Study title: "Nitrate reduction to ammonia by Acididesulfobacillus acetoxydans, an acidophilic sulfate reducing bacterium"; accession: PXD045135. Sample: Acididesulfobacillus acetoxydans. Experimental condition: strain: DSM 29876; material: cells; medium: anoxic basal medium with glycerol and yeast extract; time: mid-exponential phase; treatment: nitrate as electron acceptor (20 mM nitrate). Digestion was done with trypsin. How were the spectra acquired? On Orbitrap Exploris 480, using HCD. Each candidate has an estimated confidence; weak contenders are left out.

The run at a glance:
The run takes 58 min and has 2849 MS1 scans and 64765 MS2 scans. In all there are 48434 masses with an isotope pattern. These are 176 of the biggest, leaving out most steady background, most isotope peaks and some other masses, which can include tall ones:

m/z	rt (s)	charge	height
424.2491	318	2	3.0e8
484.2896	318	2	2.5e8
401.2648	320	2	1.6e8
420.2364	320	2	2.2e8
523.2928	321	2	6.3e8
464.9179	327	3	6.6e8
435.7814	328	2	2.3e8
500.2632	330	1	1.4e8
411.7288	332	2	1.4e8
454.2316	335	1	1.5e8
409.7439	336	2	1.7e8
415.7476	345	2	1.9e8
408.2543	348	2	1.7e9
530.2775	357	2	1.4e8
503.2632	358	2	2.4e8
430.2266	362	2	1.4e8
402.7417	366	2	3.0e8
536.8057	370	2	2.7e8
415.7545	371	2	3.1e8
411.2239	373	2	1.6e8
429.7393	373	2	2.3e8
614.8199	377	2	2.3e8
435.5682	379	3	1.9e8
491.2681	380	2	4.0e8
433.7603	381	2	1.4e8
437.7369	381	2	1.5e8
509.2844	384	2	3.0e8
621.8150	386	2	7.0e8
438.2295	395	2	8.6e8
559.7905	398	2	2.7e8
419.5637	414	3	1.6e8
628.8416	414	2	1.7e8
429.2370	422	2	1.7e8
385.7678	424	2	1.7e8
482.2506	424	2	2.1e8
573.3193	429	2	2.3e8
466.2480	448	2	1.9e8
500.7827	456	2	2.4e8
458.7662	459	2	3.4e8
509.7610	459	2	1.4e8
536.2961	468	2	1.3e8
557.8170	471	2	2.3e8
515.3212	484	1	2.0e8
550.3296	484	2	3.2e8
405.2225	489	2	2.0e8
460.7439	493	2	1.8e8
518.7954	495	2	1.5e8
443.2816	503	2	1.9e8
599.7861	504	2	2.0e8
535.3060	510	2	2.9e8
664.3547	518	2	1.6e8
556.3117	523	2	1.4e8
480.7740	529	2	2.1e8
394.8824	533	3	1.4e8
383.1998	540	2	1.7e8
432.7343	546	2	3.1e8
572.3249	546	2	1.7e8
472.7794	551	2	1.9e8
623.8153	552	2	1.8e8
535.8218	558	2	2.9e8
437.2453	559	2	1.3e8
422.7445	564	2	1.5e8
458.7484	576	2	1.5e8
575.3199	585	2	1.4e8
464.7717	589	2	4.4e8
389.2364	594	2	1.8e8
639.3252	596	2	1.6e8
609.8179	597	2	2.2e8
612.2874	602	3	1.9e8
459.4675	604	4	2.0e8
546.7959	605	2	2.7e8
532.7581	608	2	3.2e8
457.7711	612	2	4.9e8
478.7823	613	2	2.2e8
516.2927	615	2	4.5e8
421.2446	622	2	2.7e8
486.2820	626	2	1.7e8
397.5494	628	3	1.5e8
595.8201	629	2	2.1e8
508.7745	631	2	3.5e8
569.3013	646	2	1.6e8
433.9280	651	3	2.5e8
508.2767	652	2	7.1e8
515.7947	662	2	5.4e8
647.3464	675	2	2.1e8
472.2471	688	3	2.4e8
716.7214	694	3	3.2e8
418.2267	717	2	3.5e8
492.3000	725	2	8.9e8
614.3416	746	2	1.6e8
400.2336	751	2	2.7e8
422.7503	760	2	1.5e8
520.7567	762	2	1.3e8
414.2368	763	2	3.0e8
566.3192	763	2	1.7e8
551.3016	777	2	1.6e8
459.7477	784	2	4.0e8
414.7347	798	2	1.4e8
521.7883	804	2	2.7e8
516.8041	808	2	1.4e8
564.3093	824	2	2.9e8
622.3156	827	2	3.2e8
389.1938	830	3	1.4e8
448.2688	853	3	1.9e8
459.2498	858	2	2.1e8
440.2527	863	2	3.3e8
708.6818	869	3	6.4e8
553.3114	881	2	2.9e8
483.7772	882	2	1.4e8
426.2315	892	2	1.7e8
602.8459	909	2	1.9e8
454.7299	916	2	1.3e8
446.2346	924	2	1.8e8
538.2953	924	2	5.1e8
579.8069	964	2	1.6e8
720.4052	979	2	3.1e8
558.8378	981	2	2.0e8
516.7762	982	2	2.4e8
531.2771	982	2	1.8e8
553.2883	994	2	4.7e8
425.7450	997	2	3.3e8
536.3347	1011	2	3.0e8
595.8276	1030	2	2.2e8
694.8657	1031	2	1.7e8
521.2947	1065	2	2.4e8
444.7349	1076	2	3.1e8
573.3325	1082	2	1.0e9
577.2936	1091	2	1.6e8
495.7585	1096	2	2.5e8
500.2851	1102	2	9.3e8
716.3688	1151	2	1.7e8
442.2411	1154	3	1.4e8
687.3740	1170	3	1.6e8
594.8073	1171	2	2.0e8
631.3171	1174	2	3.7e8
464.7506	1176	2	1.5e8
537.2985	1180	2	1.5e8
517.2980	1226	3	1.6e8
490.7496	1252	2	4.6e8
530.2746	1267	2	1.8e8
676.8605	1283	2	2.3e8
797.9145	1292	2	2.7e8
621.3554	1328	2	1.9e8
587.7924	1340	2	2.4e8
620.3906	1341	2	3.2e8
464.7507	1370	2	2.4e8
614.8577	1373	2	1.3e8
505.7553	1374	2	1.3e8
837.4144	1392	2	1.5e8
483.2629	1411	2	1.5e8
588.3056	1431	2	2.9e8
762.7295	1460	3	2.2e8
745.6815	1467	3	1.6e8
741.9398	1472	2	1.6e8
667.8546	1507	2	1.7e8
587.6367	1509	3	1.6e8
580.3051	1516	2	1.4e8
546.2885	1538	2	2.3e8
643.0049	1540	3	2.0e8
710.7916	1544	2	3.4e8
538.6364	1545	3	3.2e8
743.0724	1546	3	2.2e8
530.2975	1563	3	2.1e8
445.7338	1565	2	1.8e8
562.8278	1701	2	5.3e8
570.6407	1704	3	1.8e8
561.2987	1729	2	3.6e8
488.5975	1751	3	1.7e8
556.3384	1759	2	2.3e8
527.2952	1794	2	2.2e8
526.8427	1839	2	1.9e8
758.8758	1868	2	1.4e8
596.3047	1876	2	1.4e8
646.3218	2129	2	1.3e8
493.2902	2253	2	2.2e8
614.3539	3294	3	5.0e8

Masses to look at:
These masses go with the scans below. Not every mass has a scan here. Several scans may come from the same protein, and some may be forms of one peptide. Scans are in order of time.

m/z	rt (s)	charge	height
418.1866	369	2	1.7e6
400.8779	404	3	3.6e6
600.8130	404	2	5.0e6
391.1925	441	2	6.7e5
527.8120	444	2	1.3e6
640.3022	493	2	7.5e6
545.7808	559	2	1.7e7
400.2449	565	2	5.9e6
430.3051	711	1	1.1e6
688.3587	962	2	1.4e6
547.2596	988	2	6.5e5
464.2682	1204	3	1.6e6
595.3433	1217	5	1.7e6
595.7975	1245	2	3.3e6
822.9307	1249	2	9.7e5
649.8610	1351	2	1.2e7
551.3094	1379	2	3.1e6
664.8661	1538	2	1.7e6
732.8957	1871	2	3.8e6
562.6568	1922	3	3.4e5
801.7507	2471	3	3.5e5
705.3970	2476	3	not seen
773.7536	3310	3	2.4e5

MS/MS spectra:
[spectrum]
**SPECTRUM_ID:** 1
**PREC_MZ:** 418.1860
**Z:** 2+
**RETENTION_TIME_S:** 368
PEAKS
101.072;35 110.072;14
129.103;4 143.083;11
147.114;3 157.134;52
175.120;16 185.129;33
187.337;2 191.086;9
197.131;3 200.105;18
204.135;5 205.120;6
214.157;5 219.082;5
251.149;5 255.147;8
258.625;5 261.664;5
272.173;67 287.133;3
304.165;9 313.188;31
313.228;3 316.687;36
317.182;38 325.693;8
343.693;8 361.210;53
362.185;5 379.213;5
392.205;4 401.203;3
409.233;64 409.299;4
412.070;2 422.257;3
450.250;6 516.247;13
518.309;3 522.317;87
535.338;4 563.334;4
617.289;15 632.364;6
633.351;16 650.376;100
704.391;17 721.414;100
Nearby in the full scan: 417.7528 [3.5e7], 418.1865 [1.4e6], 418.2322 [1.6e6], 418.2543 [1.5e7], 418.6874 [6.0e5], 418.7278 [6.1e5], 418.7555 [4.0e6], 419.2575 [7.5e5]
Ion assignments: 175.120: y(1)+; 304.165: y(2)+; 516.247: y(4)+; 258.625: y(4)++; 617.289: y(5)+; 219.082: b(2)+; 287.133: y(2)-NH3+; 191.086: a(2)+
Best hit: SMTPDER - high, 90%
Another precursor seems to contribute: IAQIHPR, charge 2, m/z 417.75; its peaks: 185.129: b(2)+; 272.173: y(2)+; 313.188: b(3)+; 409.233: y(3)+; 522.317: y(4)+; 563.334: b(5)+; 650.376: y(5)+; 721.414: y(6)+

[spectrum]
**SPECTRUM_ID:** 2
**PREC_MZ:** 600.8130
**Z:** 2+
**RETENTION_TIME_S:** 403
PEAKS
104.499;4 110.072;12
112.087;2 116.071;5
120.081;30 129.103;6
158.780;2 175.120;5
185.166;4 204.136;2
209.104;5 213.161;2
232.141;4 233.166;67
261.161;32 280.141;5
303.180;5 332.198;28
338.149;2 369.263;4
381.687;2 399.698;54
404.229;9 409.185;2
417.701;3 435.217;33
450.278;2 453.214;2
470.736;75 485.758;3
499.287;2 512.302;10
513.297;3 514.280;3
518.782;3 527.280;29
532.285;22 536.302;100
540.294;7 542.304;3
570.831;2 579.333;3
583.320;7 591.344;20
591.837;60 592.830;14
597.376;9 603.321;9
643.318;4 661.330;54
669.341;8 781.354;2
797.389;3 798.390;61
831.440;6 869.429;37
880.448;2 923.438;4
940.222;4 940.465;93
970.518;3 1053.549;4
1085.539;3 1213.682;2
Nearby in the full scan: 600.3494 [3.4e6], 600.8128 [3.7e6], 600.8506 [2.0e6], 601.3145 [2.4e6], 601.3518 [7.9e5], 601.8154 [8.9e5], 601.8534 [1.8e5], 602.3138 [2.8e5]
Ion assignments: 175.120: y(1)+; 232.141: y(2)+; 303.180: y(3)+; 404.229: y(4)+; 532.285: y(5)+; 661.330: y(6)+; 798.390: y(7)+; 399.698: y(7)++; 869.429: y(8)+; 435.217: y(8)++; 940.465: y(9)+; 470.736: y(9)++; 1053.549: y(10)+; 527.280: y(10)++; 261.161: b(2)+; 332.198: b(3)+; 540.294: b(5)+; 669.341: b(6)+; 797.389: b(7)+; 514.280: y(5)-H2O+; 643.318: y(6)-H2O+; 781.354: y(7)-NH3+; 923.438: y(9)-NH3+; 233.166: a(2)+; 512.302: a(5)+; 209.104: AH internal; 280.141: AAH internal; 338.149: AHE internal; 409.185: AAHE internal; 110.072: imm. H; 112.087: imm. R-NH3; 120.081: imm. F
Best hit: FIAAHEQTAGR - very high, 99%
Another precursor seems to contribute: VLRIDRENGK, charge 2, m/z 600.35; its peaks: 204.136: y(2)+; 213.161: b(2)+; 369.263: b(3)+; 597.376: b(5)+; 603.321: y(5)+; 831.440: y(7)+

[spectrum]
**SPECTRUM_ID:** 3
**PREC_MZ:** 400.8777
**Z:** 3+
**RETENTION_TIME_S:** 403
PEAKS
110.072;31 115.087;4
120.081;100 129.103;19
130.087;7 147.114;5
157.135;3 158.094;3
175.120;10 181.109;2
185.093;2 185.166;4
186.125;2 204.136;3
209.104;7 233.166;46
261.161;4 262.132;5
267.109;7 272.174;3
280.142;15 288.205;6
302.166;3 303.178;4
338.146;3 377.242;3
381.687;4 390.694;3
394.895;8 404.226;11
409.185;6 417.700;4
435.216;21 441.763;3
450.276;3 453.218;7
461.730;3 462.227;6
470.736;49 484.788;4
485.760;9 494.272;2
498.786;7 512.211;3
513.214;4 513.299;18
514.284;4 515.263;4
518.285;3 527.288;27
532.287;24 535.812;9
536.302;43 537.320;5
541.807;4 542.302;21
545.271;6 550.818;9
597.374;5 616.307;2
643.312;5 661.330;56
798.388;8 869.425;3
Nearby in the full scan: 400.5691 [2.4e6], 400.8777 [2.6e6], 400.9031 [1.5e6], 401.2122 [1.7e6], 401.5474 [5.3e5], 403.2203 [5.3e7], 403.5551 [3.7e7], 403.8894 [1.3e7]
The same neutral mass as scan 2, in a different charge state and at about the same time. Recurring here: that scan's y(3)+, y(4)+, y(5)+, y(6)+, y(7)+, y(8)+, y(8)++ and y(9)++.
Ion assignments: 175.120: y(1)+; 303.178: y(3)+; 404.226: y(4)+; 532.287: y(5)+; 661.330: y(6)+; 798.388: y(7)+; 869.425: y(8)+; 435.216: y(8)++; 470.736: y(9)++; 261.161: b(2)+; 158.094: y(1)-NH3+; 515.263: y(5)-NH3+; 643.312: y(6)-H2O+; 461.730: y(9)-H2O++; 233.166: a(2)+; 181.109: AH-CO internal; 209.104: AH internal; 267.109: HE internal; 280.142: AAH internal; 338.146: AHE internal; 409.185: AAHE internal; 110.072: imm. H; 120.081: imm. F
Best hit: FIAAHEQTAGR - very high, 99%

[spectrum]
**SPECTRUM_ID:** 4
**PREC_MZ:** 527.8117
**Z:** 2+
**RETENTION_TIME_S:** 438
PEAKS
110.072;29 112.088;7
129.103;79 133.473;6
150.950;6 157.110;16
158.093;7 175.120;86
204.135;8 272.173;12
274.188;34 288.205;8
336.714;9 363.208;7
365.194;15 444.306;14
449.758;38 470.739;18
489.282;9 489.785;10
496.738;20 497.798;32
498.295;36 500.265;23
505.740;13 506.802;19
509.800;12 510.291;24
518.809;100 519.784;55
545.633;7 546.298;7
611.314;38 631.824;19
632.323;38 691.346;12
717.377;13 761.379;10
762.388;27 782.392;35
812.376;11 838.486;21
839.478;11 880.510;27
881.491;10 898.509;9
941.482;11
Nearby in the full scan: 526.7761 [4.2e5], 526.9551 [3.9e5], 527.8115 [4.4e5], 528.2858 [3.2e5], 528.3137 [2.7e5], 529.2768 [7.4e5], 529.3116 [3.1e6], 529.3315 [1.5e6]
Ion assignments: 175.120: y(1)+; 444.306: y(3)+; 898.509: y(7)+; 449.758: y(7)++; 611.314: b(5)+; 880.510: b(7)+; 157.110: y(1)-H2O+; 158.093: y(1)-NH3+; 881.491: y(7)-NH3+; 518.809: parent-H2O++; 112.088: imm. R-NH3
Best hit: RPIEDLRR - moderate, 80%

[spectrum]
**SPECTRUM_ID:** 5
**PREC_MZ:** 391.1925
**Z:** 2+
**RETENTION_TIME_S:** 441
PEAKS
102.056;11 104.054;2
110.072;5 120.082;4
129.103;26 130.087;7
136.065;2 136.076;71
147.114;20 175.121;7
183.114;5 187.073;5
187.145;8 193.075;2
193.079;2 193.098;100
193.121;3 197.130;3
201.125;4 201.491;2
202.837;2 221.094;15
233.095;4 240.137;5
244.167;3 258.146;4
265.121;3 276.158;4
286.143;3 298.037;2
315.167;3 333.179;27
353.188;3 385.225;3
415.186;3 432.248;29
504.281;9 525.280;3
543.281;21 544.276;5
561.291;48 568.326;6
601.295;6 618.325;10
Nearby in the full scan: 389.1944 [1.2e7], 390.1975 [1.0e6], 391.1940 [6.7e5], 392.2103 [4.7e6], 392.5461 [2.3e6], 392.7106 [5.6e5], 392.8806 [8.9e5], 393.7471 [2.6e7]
Ion assignments: 147.114: y(1)+; 276.158: y(2)+; 333.179: y(3)+; 432.248: y(4)+; 561.291: y(5)+; 221.094: b(2)+; 129.103: y(1)-H2O+; 130.087: y(1)-NH3+; 258.146: y(2)-H2O+; 315.167: y(3)-H2O+; 543.281: y(5)-H2O+; 193.098: a(2)+; 187.073: GE internal; 286.143: EVG internal; 415.186: EVGE internal; 102.056: imm. E; 136.076: imm. Y
Best hit: GYEVGEK - very high, 99%

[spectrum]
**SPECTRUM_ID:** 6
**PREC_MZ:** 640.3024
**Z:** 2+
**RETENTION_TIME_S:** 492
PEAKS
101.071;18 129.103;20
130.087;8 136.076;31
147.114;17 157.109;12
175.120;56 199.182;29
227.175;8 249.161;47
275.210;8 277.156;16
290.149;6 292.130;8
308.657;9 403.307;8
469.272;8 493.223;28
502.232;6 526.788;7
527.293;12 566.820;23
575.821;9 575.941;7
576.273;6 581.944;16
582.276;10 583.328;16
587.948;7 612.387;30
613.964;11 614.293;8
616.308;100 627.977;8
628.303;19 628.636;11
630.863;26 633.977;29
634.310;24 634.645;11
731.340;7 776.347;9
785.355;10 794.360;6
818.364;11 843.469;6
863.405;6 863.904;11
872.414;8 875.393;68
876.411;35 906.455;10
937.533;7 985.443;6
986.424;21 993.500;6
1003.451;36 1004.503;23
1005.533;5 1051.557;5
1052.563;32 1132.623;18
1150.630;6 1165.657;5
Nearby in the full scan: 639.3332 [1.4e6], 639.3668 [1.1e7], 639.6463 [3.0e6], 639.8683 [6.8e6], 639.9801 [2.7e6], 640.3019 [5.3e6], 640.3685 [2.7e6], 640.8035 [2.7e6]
Ion assignments: 175.120: y(1)+; 616.308: y(5)+; 308.657: y(5)++; 731.340: y(6)+; 818.364: y(7)+; 875.393: y(8)+; 1003.451: y(9)+; 502.232: y(9)++; 277.156: b(2)+; 157.109: y(1)-H2O+; 985.443: y(9)-H2O+; 986.424: y(9)-NH3+; 493.223: y(9)-H2O++; 249.161: a(2)+; 292.130: YQ internal; 101.071: imm. Q; 136.076: imm. Y
Best hit: LYQGSDPSQER - very high, 99%

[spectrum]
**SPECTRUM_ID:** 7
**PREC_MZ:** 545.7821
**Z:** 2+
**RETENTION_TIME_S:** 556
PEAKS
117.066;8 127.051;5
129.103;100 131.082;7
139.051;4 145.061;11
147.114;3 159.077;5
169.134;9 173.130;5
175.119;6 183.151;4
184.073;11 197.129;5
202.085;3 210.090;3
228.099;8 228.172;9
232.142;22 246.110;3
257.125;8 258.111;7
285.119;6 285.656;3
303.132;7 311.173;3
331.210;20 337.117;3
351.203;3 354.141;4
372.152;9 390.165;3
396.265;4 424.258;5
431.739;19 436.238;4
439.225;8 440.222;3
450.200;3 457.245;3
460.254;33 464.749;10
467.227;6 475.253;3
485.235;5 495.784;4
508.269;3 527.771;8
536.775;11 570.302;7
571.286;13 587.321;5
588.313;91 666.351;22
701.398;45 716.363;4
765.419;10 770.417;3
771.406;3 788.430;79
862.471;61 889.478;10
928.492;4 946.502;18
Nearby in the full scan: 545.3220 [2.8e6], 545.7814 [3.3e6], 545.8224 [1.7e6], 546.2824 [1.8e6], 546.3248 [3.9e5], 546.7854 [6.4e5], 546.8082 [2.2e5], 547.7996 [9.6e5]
Ion assignments: 175.119: y(1)+; 232.142: y(2)+; 331.210: y(3)+; 460.254: y(4)+; 588.313: y(5)+; 701.398: y(6)+; 351.203: y(6)++; 788.430: y(7)+; 889.478: y(8)+; 946.502: y(9)+; 145.061: b(2)+; 202.085: b(3)+; 303.132: b(4)+; 390.165: b(5)+; 570.302: y(5)-H2O+; 571.286: y(5)-NH3+; 285.656: y(5)-H2O++; 770.417: y(7)-H2O+; 771.406: y(7)-NH3+; 436.238: y(8)-H2O++; 928.492: y(9)-H2O+; 464.749: y(9)-H2O++; 508.269: y(10)-H2O++; 127.051: b(2)-H2O+; 184.073: b(3)-H2O+; 285.119: b(4)-H2O+; 372.152: b(5)-H2O+; 485.235: b(6)-H2O+; 117.066: a(2)+; 536.775: parent-H2O++; 131.082: GT-CO internal; 159.077: GT internal; 228.099: SGT-H2O internal; 246.110: SGT internal; 258.111: QE internal
Best hit: GSGTSIQEVGR - very high, 99%

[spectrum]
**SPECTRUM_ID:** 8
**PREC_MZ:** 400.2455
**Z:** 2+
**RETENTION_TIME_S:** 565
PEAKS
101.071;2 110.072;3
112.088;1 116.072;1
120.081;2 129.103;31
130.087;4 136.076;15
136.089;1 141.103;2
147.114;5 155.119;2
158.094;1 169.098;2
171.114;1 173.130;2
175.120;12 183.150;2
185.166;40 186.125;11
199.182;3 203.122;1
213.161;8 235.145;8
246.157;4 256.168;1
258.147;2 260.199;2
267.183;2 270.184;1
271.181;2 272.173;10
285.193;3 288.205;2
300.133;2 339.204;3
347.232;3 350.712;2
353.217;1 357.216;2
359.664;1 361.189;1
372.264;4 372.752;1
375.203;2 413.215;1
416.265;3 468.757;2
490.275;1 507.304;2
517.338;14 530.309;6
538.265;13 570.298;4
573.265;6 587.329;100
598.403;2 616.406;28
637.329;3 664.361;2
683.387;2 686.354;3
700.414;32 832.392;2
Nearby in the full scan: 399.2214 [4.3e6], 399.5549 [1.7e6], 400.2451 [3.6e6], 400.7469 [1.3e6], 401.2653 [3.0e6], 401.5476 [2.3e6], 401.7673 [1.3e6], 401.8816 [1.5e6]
Ion assignments: 175.120: y(1)+; 288.205: y(2)+; 416.265: y(3)+; 530.309: y(4)+; 587.329: y(5)+; 700.414: y(6)+; 350.712: y(6)++; 213.161: b(2)+; 270.184: b(3)+; 158.094: y(1)-NH3+; 271.181: y(2)-NH3+; 570.298: y(5)-NH3+; 683.387: y(6)-NH3+; 185.166: a(2)+; 171.114: LG internal; 300.133: GNQ internal; 413.215: LGNQ internal; 101.071: imm. Q; 112.088: imm. R-NH3
Best hit: VLGNQIR - very high, 99%

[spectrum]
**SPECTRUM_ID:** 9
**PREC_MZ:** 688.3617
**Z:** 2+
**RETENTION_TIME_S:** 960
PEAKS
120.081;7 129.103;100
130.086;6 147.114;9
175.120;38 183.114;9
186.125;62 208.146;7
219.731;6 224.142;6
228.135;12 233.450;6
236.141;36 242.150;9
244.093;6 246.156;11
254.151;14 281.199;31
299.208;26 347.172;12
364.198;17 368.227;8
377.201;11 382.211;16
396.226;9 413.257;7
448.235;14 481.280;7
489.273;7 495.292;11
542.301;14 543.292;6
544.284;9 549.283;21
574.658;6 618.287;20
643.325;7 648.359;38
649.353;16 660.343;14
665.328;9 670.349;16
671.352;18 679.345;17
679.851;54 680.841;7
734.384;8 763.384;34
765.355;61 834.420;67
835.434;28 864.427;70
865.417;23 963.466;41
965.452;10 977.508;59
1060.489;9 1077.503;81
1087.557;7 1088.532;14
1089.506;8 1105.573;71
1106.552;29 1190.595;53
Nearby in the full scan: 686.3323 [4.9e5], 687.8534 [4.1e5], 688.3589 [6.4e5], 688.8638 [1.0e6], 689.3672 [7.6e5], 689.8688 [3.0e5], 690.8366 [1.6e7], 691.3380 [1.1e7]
Ion assignments: 175.120: y(1)+; 377.201: y(3)+; 448.235: y(4)+; 549.283: y(5)+; 648.359: y(6)+; 763.384: y(7)+; 834.420: y(8)+; 963.466: y(9)+; 1077.503: y(10)+; 1190.595: y(11)+; 186.125: b(2)+; 299.208: b(3)+; 413.257: b(4)+; 542.301: b(5)+; 1060.489: y(10)-NH3+; 281.199: b(3)-H2O+; 396.226: b(4)-NH3+; 679.345: parent-H2O++; 679.851: parent-NH3++; 228.135: LN internal; 244.093: NE internal
Best hit: GKLNEADVTAAMR - very high, 99%

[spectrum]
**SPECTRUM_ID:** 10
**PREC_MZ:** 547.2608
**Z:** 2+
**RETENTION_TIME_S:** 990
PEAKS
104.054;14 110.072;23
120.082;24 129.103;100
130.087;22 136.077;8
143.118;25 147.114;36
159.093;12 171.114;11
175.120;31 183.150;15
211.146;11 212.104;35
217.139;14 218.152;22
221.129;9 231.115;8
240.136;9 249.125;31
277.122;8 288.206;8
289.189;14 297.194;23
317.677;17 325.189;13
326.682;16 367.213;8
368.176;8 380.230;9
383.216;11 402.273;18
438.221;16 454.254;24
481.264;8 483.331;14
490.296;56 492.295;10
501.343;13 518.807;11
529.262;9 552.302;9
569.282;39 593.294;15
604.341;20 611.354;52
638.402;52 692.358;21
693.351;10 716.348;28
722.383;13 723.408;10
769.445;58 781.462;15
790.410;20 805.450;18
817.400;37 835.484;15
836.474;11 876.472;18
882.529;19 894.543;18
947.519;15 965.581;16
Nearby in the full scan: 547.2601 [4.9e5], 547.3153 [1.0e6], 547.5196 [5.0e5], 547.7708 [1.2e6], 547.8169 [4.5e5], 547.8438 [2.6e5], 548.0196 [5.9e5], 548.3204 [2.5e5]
Ion assignments: 175.120: y(1)+; 383.216: y(3)+; 454.254: y(4)+; 569.282: y(5)+; 716.348: y(6)+; 817.400: y(7)+; 277.122: b(2)+; 249.125: a(2)+; 110.072: imm. H; 120.082: imm. F
Best hit: EFTFDAAHR - very high, 99%
Another precursor seems to contribute: KALGIPPEIR, charge 2, m/z 547.34; its peaks: 288.206: y(2)+; 483.331: b(5)+; 611.354: y(5)+; 781.462: y(7)+; 894.543: y(8)+; 965.581: y(9)+

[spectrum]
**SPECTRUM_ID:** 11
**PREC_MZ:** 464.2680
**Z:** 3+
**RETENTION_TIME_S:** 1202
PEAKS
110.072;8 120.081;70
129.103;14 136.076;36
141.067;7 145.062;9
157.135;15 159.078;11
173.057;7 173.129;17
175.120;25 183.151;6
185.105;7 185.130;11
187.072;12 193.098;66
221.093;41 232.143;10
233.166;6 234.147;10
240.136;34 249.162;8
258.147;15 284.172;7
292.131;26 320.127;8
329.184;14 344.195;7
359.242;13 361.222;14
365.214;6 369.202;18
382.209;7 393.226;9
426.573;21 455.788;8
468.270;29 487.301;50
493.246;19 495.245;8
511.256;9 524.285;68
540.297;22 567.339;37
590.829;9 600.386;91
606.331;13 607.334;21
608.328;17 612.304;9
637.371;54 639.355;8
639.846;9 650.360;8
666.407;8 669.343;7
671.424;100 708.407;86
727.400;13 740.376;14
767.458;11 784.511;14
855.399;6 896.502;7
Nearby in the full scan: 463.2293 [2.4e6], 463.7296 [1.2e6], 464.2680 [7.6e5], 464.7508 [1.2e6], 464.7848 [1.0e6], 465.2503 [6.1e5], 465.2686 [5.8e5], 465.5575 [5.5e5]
Ion assignments: 175.120: y(1)+; 232.143: y(2)+; 369.202: y(3)+; 185.105: y(3)++; 468.270: y(4)+; 567.339: y(5)+; 284.172: y(5)++; 666.407: y(6)+; 767.458: y(7)+; 896.502: y(8)+; 590.829: y(12)++; 639.355: y(13)++; 426.573: y(13)+++; 382.209: b(5)+; 606.331: b(7)-H2O+; 183.151: a(2)+; 110.072: imm. H
Best hit: LPGGGIETVVVHGR - very high, 99%
Another precursor seems to contribute: GSLALQIAR, charge 2, m/z 464.79; its peaks: 145.062: b(2)+; 258.147: b(3)+; 329.184: b(4)+; 359.242: y(3)+; 487.301: y(4)+; 600.386: y(5)+; 671.424: y(6)+; 784.511: y(7)+

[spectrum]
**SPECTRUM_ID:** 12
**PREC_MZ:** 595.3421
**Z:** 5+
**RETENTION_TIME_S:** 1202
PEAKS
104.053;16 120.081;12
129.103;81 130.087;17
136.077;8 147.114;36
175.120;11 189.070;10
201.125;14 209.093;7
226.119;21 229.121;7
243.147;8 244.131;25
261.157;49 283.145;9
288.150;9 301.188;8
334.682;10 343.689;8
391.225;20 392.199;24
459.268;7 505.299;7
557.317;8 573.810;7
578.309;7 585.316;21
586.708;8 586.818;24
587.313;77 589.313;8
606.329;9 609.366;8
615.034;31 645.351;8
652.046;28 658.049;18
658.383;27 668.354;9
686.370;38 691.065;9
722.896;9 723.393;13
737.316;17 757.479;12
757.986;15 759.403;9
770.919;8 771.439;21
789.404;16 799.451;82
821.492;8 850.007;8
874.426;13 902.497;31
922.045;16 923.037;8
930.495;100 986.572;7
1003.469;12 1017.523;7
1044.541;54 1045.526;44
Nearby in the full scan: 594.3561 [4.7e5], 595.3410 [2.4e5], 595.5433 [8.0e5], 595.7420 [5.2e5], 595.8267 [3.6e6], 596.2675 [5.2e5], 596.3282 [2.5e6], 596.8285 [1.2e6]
Ion assignments: no assignments
Best hit: unknown
Seems to contain ions of: RMPSITLMNK, charge 2, m/z 595.83; its peaks: 147.114: y(1)+; 261.157: y(2)+; 288.150: b(2)+; 392.199: y(3)+; 585.316: b(5)+; 606.329: y(5)+; 686.370: b(6)+; 799.451: b(7)+; 930.495: b(8)+

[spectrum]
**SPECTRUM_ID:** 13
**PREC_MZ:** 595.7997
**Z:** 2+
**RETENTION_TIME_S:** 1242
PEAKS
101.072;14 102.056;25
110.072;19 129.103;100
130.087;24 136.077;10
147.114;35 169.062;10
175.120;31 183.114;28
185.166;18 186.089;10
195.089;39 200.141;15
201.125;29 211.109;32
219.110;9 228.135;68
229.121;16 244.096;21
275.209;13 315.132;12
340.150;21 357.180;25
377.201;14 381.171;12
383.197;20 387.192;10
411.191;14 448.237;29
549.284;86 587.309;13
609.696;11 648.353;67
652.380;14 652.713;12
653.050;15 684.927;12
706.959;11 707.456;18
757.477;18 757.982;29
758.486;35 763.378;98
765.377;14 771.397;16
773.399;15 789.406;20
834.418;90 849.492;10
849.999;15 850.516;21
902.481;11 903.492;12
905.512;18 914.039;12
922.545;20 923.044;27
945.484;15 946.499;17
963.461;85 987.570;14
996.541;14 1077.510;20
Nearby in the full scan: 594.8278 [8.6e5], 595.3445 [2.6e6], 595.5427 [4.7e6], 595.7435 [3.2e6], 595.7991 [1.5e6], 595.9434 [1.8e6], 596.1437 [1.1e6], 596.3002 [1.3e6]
Relative to scan 9, the neutral mass is about 185.12 Da lighter. The peaks in common include scan 9's y(3)+, y(4)+, y(5)+, y(6)+, y(7)+, y(8)+, y(9)+ and y(10)+. Moved by the same mass: scan 9's b(4)+ to 228.135 (b(2)+ here), b(5)+ to 357.180 (b(3)+ here).
Ion assignments: 175.120: y(1)+; 377.201: y(3)+; 448.237: y(4)+; 549.284: y(5)+; 648.353: y(6)+; 763.378: y(7)+; 834.418: y(8)+; 963.461: y(9)+; 1077.510: y(10)+; 228.135: b(2)+; 357.180: b(3)+; 211.109: b(2)-NH3+; 340.150: b(3)-NH3+; 411.191: b(4)-NH3+; 200.141: a(2)+; 183.114: VT-H2O internal; 201.125: VT internal; 244.096: NE internal; 315.132: NEA internal; 387.192: ADVT internal; 102.056: imm. E
Best hit: LNEADVTAAMR - very high, 99%

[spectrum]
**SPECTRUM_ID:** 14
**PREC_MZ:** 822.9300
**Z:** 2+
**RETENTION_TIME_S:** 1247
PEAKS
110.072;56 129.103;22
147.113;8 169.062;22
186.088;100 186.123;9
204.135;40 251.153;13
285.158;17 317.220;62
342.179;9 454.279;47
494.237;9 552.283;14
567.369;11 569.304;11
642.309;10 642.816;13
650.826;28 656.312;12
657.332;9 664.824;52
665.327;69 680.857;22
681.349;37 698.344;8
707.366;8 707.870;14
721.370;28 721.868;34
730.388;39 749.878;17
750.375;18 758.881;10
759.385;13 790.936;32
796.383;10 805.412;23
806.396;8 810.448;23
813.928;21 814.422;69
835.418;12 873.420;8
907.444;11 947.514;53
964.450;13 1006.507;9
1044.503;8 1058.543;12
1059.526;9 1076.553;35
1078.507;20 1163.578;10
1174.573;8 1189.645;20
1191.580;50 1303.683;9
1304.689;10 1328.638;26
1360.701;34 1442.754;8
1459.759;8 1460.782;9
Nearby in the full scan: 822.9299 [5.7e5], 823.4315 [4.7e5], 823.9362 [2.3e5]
Ion assignments: 147.113: y(1)+; 204.135: y(2)+; 317.220: y(3)+; 1174.573: b(11)+; 1328.638: b(13)+; 129.103: y(1)-H2O+; 186.123: y(2)-H2O+; 813.928: parent-H2O++; 814.422: parent-NH3++
Best hit: MGPLASIMEMIPGIGK - high, 90%

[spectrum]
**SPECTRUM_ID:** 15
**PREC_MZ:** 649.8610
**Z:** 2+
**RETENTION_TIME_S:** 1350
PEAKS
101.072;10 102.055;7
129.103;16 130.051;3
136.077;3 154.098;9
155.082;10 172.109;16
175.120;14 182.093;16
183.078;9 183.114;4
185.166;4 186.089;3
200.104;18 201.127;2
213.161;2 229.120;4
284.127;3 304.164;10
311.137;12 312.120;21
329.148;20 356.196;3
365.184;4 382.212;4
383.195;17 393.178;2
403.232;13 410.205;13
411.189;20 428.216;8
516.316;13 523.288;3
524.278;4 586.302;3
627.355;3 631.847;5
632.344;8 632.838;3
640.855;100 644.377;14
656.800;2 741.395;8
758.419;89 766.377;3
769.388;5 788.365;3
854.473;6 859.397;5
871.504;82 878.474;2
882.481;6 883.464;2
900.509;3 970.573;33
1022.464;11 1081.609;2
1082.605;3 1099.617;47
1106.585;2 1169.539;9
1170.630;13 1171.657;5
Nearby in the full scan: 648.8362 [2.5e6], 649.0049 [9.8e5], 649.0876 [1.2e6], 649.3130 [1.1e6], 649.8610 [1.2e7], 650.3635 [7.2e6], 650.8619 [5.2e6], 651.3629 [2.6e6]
Ion assignments: 175.120: y(1)+; 304.164: y(2)+; 403.232: y(3)+; 516.316: y(4)+; 644.377: y(5)+; 758.419: y(6)+; 871.504: y(7)+; 970.573: y(8)+; 1099.617: y(9)+; 200.104: b(2)+; 329.148: b(3)+; 428.216: b(4)+; 627.355: y(5)-NH3+; 741.395: y(6)-NH3+; 854.473: y(7)-NH3+; 1081.609: y(9)-H2O+; 182.093: b(2)-H2O+; 183.078: b(2)-NH3+; 311.137: b(3)-H2O+; 312.120: b(3)-NH3+; 410.205: b(4)-H2O+; 411.189: b(4)-NH3+; 523.288: b(5)-H2O+; 524.278: b(5)-NH3+; 766.377: b(7)-NH3+; 878.474: b(8)-H2O+; 1106.585: b(10)-H2O+; 101.072: a(1)+; 172.109: a(2)+; 640.855: parent-H2O++; 185.166: VI-CO internal; 201.127: EV-CO internal; 213.161: VI internal; 229.120: EV internal; 356.196: INQ internal; 102.055: imm. E; 1082.605: y(9)-H2O+ isotope
Best hit: QAEVINQLVER - very high, 99%
Another precursor seems to contribute: KFYASDYFTR, charge 2, m/z 649.32; its peaks: 586.302: y(4)+; 788.365: y(6)+; 859.397: y(7)+; 1022.464: b(8)+; 1169.539: y(9)+

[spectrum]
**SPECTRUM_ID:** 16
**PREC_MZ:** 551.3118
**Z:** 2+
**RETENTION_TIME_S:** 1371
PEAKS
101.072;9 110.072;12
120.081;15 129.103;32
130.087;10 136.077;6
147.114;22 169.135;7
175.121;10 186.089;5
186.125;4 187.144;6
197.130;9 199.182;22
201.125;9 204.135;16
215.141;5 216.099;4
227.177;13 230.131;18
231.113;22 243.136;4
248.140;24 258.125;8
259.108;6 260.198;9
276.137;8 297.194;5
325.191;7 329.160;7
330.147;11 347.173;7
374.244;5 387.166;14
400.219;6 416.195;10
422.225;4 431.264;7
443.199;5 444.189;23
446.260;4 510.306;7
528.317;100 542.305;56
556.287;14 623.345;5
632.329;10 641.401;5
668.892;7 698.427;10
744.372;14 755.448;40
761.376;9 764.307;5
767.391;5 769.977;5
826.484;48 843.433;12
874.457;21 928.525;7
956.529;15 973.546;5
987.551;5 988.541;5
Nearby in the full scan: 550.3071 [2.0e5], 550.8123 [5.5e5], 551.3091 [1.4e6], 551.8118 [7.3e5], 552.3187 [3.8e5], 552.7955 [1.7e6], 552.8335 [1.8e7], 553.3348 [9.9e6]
Ion assignments: 147.114: y(1)+; 204.135: y(2)+; 374.244: y(4)+; 431.264: y(5)+; 528.317: y(6)+; 641.401: y(7)+; 698.427: y(8)+; 755.448: y(9)+; 826.484: y(10)+; 973.546: y(11)+; 276.137: b(2)+; 347.173: b(3)+; 129.103: y(1)-H2O+; 130.087: y(1)-NH3+; 186.125: y(2)-H2O+; 956.529: y(11)-NH3+; 258.125: b(2)-H2O+; 259.108: b(2)-NH3+; 329.160: b(3)-H2O+; 330.147: b(3)-NH3+; 387.166: b(4)-NH3+; 443.199: b(5)-H2O+; 444.189: b(5)-NH3+; 556.287: b(6)-H2O+; 767.391: b(9)-H2O+; 101.072: a(1)+; 248.140: a(2)+; 542.305: parent-H2O++; 186.089: AGG internal; 325.191: GGLP internal; 120.081: imm. F
Best hit: QFAGGLPGGLGK - very high, 99%
Another precursor seems to contribute: LLLEEGGEIK, charge 2, m/z 550.82; its peaks: 227.177: b(2)+; 260.198: y(2)+; 446.260: y(4)+; 632.329: y(6)+; 761.376: y(7)+; 874.457: y(8)+

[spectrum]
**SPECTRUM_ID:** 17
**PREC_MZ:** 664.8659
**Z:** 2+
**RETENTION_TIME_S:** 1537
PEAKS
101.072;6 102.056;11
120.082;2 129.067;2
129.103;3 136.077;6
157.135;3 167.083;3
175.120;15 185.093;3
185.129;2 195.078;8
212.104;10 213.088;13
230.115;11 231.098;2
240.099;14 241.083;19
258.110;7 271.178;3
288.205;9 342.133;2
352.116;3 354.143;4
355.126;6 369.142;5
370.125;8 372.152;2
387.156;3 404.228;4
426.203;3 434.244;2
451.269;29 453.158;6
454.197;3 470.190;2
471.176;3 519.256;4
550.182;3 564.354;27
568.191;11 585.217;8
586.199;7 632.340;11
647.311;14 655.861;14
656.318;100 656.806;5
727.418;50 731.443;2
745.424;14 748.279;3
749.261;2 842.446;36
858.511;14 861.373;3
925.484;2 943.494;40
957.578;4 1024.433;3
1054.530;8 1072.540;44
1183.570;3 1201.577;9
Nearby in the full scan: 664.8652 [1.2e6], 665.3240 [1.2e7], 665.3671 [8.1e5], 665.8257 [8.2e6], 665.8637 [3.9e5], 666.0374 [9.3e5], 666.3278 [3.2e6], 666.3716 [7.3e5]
Ion assignments: 175.120: y(1)+; 404.228: y(4)+; 519.256: y(5)+; 632.340: y(6)+; 745.424: y(7)+; 858.511: y(8)+; 957.578: y(9)+; 372.152: b(4)+; 727.418: y(7)-H2O+; 240.099: b(3)-NH3+; 354.143: b(4)-H2O+; 355.126: b(4)-NH3+; 454.197: b(5)-NH3+; 101.072: a(1)+; 655.861: parent-H2O++; 212.104: TAG-H2O internal; 230.115: TAG internal
Best hit: QGADVLIIDTAGR - very high, 99%
Another precursor seems to contribute: QEETDYLYLR, charge 2, m/z 665.32; its peaks: 258.110: b(2)+; 288.205: y(2)+; 387.156: b(3)+; 451.269: y(3)+; 564.354: y(4)+; 842.446: y(6)+; 943.494: y(7)+; 1072.540: y(8)+; 1201.577: y(9)+

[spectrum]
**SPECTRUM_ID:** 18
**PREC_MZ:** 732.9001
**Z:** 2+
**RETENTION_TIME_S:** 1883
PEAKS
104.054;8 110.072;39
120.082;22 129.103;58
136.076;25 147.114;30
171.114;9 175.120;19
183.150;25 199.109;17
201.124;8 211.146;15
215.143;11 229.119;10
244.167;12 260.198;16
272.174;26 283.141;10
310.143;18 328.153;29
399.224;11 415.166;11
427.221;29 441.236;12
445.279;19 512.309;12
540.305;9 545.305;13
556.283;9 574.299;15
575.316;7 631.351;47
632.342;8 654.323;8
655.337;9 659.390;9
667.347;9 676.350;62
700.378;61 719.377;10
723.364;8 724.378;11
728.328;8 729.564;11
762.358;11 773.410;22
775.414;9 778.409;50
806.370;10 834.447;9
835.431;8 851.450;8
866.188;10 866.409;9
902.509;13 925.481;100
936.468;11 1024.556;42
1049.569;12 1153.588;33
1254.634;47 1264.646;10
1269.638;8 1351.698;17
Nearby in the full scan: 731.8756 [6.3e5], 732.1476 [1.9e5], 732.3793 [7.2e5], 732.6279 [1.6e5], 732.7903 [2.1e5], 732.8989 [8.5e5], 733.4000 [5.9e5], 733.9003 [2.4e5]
Ion assignments: 147.114: y(1)+; 260.198: y(2)+; 445.279: y(4)+; 631.351: y(6)+; 778.409: y(7)+; 925.481: y(8)+; 1024.556: y(9)+; 1153.588: y(10)+; 1254.634: y(11)+; 1351.698: y(12)+; 676.350: y(12)++; 211.146: b(2)+; 441.236: b(4)+; 540.305: b(5)+; 834.447: b(7)+; 129.103: y(1)-H2O+; 667.347: y(12)-H2O++; 183.150: a(2)+; 512.309: a(5)+; 724.378: parent-NH3++; 171.114: PT-CO internal; 199.109: PT internal; 201.124: EV-CO internal; 229.119: EV internal; 310.143: PTE-H2O internal; 328.153: PTE internal; 427.221: PTEV internal; 120.082: imm. F
Best hit: IPTEVFFGEGQLK - high, 90%

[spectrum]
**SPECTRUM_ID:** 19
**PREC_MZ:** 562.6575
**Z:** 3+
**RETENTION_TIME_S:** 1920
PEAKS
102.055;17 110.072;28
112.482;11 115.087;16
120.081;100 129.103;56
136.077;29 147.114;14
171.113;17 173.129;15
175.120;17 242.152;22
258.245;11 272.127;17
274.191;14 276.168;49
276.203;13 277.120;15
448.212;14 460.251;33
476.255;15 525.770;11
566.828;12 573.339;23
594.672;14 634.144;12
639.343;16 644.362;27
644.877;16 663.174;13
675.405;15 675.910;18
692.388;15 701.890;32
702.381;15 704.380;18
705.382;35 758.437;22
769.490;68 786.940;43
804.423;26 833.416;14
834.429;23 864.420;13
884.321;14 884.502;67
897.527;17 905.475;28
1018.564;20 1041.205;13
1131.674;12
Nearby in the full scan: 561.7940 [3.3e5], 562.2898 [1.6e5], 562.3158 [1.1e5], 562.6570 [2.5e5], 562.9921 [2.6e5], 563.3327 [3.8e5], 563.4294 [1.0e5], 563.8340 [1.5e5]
Ion assignments: 175.120: y(1)+; 276.168: y(2)+; 448.212: y(4)+; 804.423: y(7)+; 905.475: y(8)+; 1018.564: y(9)+; 644.362: y(12)++; 701.890: y(13)++; 758.437: y(14)++; 786.940: y(15)++; 171.113: b(2)+; 272.127: DGV internal
Best hit: LGLDGVILTKLDGDTR - very high, 99%

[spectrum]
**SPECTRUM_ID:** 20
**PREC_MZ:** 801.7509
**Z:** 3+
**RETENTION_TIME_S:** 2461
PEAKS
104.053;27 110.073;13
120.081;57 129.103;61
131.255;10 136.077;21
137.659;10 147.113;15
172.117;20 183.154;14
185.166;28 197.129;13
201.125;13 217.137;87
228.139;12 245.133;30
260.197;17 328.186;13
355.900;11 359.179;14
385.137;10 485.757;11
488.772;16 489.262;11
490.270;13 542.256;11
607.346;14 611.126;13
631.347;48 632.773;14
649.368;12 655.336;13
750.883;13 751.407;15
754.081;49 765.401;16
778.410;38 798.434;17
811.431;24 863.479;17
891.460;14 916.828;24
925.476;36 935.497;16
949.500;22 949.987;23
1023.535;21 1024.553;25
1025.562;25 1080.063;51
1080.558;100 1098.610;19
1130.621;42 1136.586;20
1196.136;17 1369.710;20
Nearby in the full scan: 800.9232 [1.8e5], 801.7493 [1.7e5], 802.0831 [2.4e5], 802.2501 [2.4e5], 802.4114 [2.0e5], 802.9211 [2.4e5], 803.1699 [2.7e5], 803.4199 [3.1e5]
Against scan 18, the neutral mass is about 938.45 Da heavier. The peaks in common include that scan's y(1)+, y(2)+, y(6)+, y(7)+, y(8)+ and y(9)+.
Ion assignments: 147.113: y(1)+; 260.197: y(2)+; 631.347: y(6)+; 778.410: y(7)+; 925.476: y(8)+; 1024.553: y(9)+; 949.500: y(16)++; 1080.063: y(18)++; 1136.586: y(19)++; 245.133: b(2)+; 359.179: b(3)+; 129.103: y(1)-H2O+; 217.137: a(2)+; 104.053: imm. M; 120.081: imm. F; 136.077: imm. Y; 1025.562: y(9)+ isotope; 1080.558: y(18)++ isotope
Best hit: MLNFNYRIPTEVFFGEGQLK - very high, 99%

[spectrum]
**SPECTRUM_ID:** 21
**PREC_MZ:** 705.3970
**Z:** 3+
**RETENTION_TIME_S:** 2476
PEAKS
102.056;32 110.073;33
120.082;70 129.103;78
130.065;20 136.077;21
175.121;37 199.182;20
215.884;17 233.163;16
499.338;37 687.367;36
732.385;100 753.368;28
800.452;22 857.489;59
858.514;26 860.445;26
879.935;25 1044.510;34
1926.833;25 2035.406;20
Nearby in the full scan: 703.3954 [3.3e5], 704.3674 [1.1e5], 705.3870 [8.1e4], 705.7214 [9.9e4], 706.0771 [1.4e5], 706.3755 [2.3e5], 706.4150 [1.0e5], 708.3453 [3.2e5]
Ion assignments: no assignments
Best hit: none found

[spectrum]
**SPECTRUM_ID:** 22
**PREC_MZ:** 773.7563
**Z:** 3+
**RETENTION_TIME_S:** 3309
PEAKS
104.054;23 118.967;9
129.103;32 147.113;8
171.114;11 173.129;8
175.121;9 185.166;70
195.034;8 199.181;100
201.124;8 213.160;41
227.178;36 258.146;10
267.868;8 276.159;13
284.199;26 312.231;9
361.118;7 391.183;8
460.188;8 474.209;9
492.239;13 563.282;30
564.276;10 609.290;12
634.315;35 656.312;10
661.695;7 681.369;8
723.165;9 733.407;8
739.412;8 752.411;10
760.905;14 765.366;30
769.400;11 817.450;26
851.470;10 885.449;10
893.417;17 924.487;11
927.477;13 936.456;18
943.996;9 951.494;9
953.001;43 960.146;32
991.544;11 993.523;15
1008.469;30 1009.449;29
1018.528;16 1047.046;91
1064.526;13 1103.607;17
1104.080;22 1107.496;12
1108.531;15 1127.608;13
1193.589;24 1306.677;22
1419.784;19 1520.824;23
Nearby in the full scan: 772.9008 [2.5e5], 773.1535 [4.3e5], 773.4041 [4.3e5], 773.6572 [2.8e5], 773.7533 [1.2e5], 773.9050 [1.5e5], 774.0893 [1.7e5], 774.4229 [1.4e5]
Ion assignments: 147.113: y(1)+; 276.159: y(2)+; 391.183: y(3)+; 609.290: y(5)+; 936.456: y(8)+; 1064.526: y(9)+; 1193.589: y(10)+; 1306.677: y(11)+; 1419.784: y(12)+; 1520.824: y(13)+; 760.905: y(13)++; 817.450: y(14)++; 924.487: y(16)++; 953.001: y(17)++; 1018.528: y(18)++; 1047.046: y(19)++; 227.178: b(2)+; 284.199: b(3)+; 129.103: y(1)-H2O+; 258.146: y(2)-H2O+; 943.996: y(17)-H2O++; 199.181: a(2)+; 171.114: LG internal; 361.118: GMGD internal; 104.054: imm. M
Best hit: ILGMGDVLTLIEKAQQAFDEK - very high, 99%
Another precursor seems to contribute: IVVAYDKTGKPITTHDLEVDGAMAAWMR, charge 4, m/z 772.90; its peaks: 175.121: y(1)+; 213.160: b(2)+; 312.231: b(3)+; 492.239: y(3)+; 563.282: y(4)+; 634.315: y(5)+; 893.417: y(8)+

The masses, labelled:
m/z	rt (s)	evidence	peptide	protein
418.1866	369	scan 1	SMTPDER	ffh
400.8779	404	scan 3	FIAAHEQTAGR	Regulatory protein DeoR (A0A8S0W215)
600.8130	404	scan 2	FIAAHEQTAGR	Regulatory protein DeoR (A0A8S0W215)
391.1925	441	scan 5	GYEVGEK	Regulatory protein DeoR (A0A8S0W215)
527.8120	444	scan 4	RPIEDLRR (uncertain)	Regulatory protein DeoR (A0A8S0W215), if the peptide is right
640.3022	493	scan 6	LYQGSDPSQER	Acid phosphatase/vanadium-dependent haloperoxidase related protein (A0A8S0Y3I8)
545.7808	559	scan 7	GSGTSIQEVGR	ffh
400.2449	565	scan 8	VLGNQIR	Alcohol dehydrogenase, iron-type, conserved site (A0A8S0W1X7)
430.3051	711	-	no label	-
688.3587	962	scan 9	GKLNEADVTAAMR	ffh
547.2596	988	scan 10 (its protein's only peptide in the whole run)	EFTFDAAHR	6-carboxy-5,6,7,8-tetrahydropterin synthase (A0A8S0XC47) (rests on one peptide)
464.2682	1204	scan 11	LPGGGIETVVVHGR	Regulatory protein DeoR (A0A8S0W215)
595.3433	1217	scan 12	no label	-
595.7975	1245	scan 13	LNEADVTAAMR	ffh
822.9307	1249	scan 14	MGPLASIMEMIPGIGK	ffh
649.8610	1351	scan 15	QAEVINQLVER	Acid phosphatase/vanadium-dependent haloperoxidase related protein (A0A8S0Y3I8)
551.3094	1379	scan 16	QFAGGLPGGLGK	ffh
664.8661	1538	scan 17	QGADVLIIDTAGR	ffh
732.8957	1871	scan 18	IPTEVFFGEGQLK	Alcohol dehydrogenase, iron-type, conserved site (A0A8S0W1X7)
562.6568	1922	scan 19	LGLDGVILTKLDGDTR	ffh
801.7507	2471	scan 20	MLNFNYRIPTEVFFGEGQLK	Alcohol dehydrogenase, iron-type, conserved site (A0A8S0W1X7)
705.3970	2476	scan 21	no label	-
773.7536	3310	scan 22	ILGMGDVLTLIEKAQQAFDEK	ffh

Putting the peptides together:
- Scans 1, 7, 9, 13, 14, 16, 17, 19 and 22: 9 peptides of Signal recognition particle protein (ffh, A0A8S0XCP6). These scans cover residues 20-32, 180-192, 238-253, 292-312, 341-356, 377-383, 400-410 and 424-435 of its 448 residues.
- Scans 2, 3, 5 and 11: 3 peptides of Regulatory protein DeoR (DEACI_0890, A0A8S0W215). These scans cover residues 85-95, 105-111 and 184-197 of its 391 residues. Scan 4 may belong here too.
- Scans 6 and 15: 2 peptides of Acid phosphatase/vanadium-dependent haloperoxidase related protein (DEACI_2517, A0A8S0Y3I8). These scans cover residues 97-118 of its 144 residues.
- Scans 8, 18 and 20: 3 peptides of Alcohol dehydrogenase, iron-type, conserved site (DEACI_0748, A0A8S0W1X7). These scans cover residues 1-27 of its 387 residues.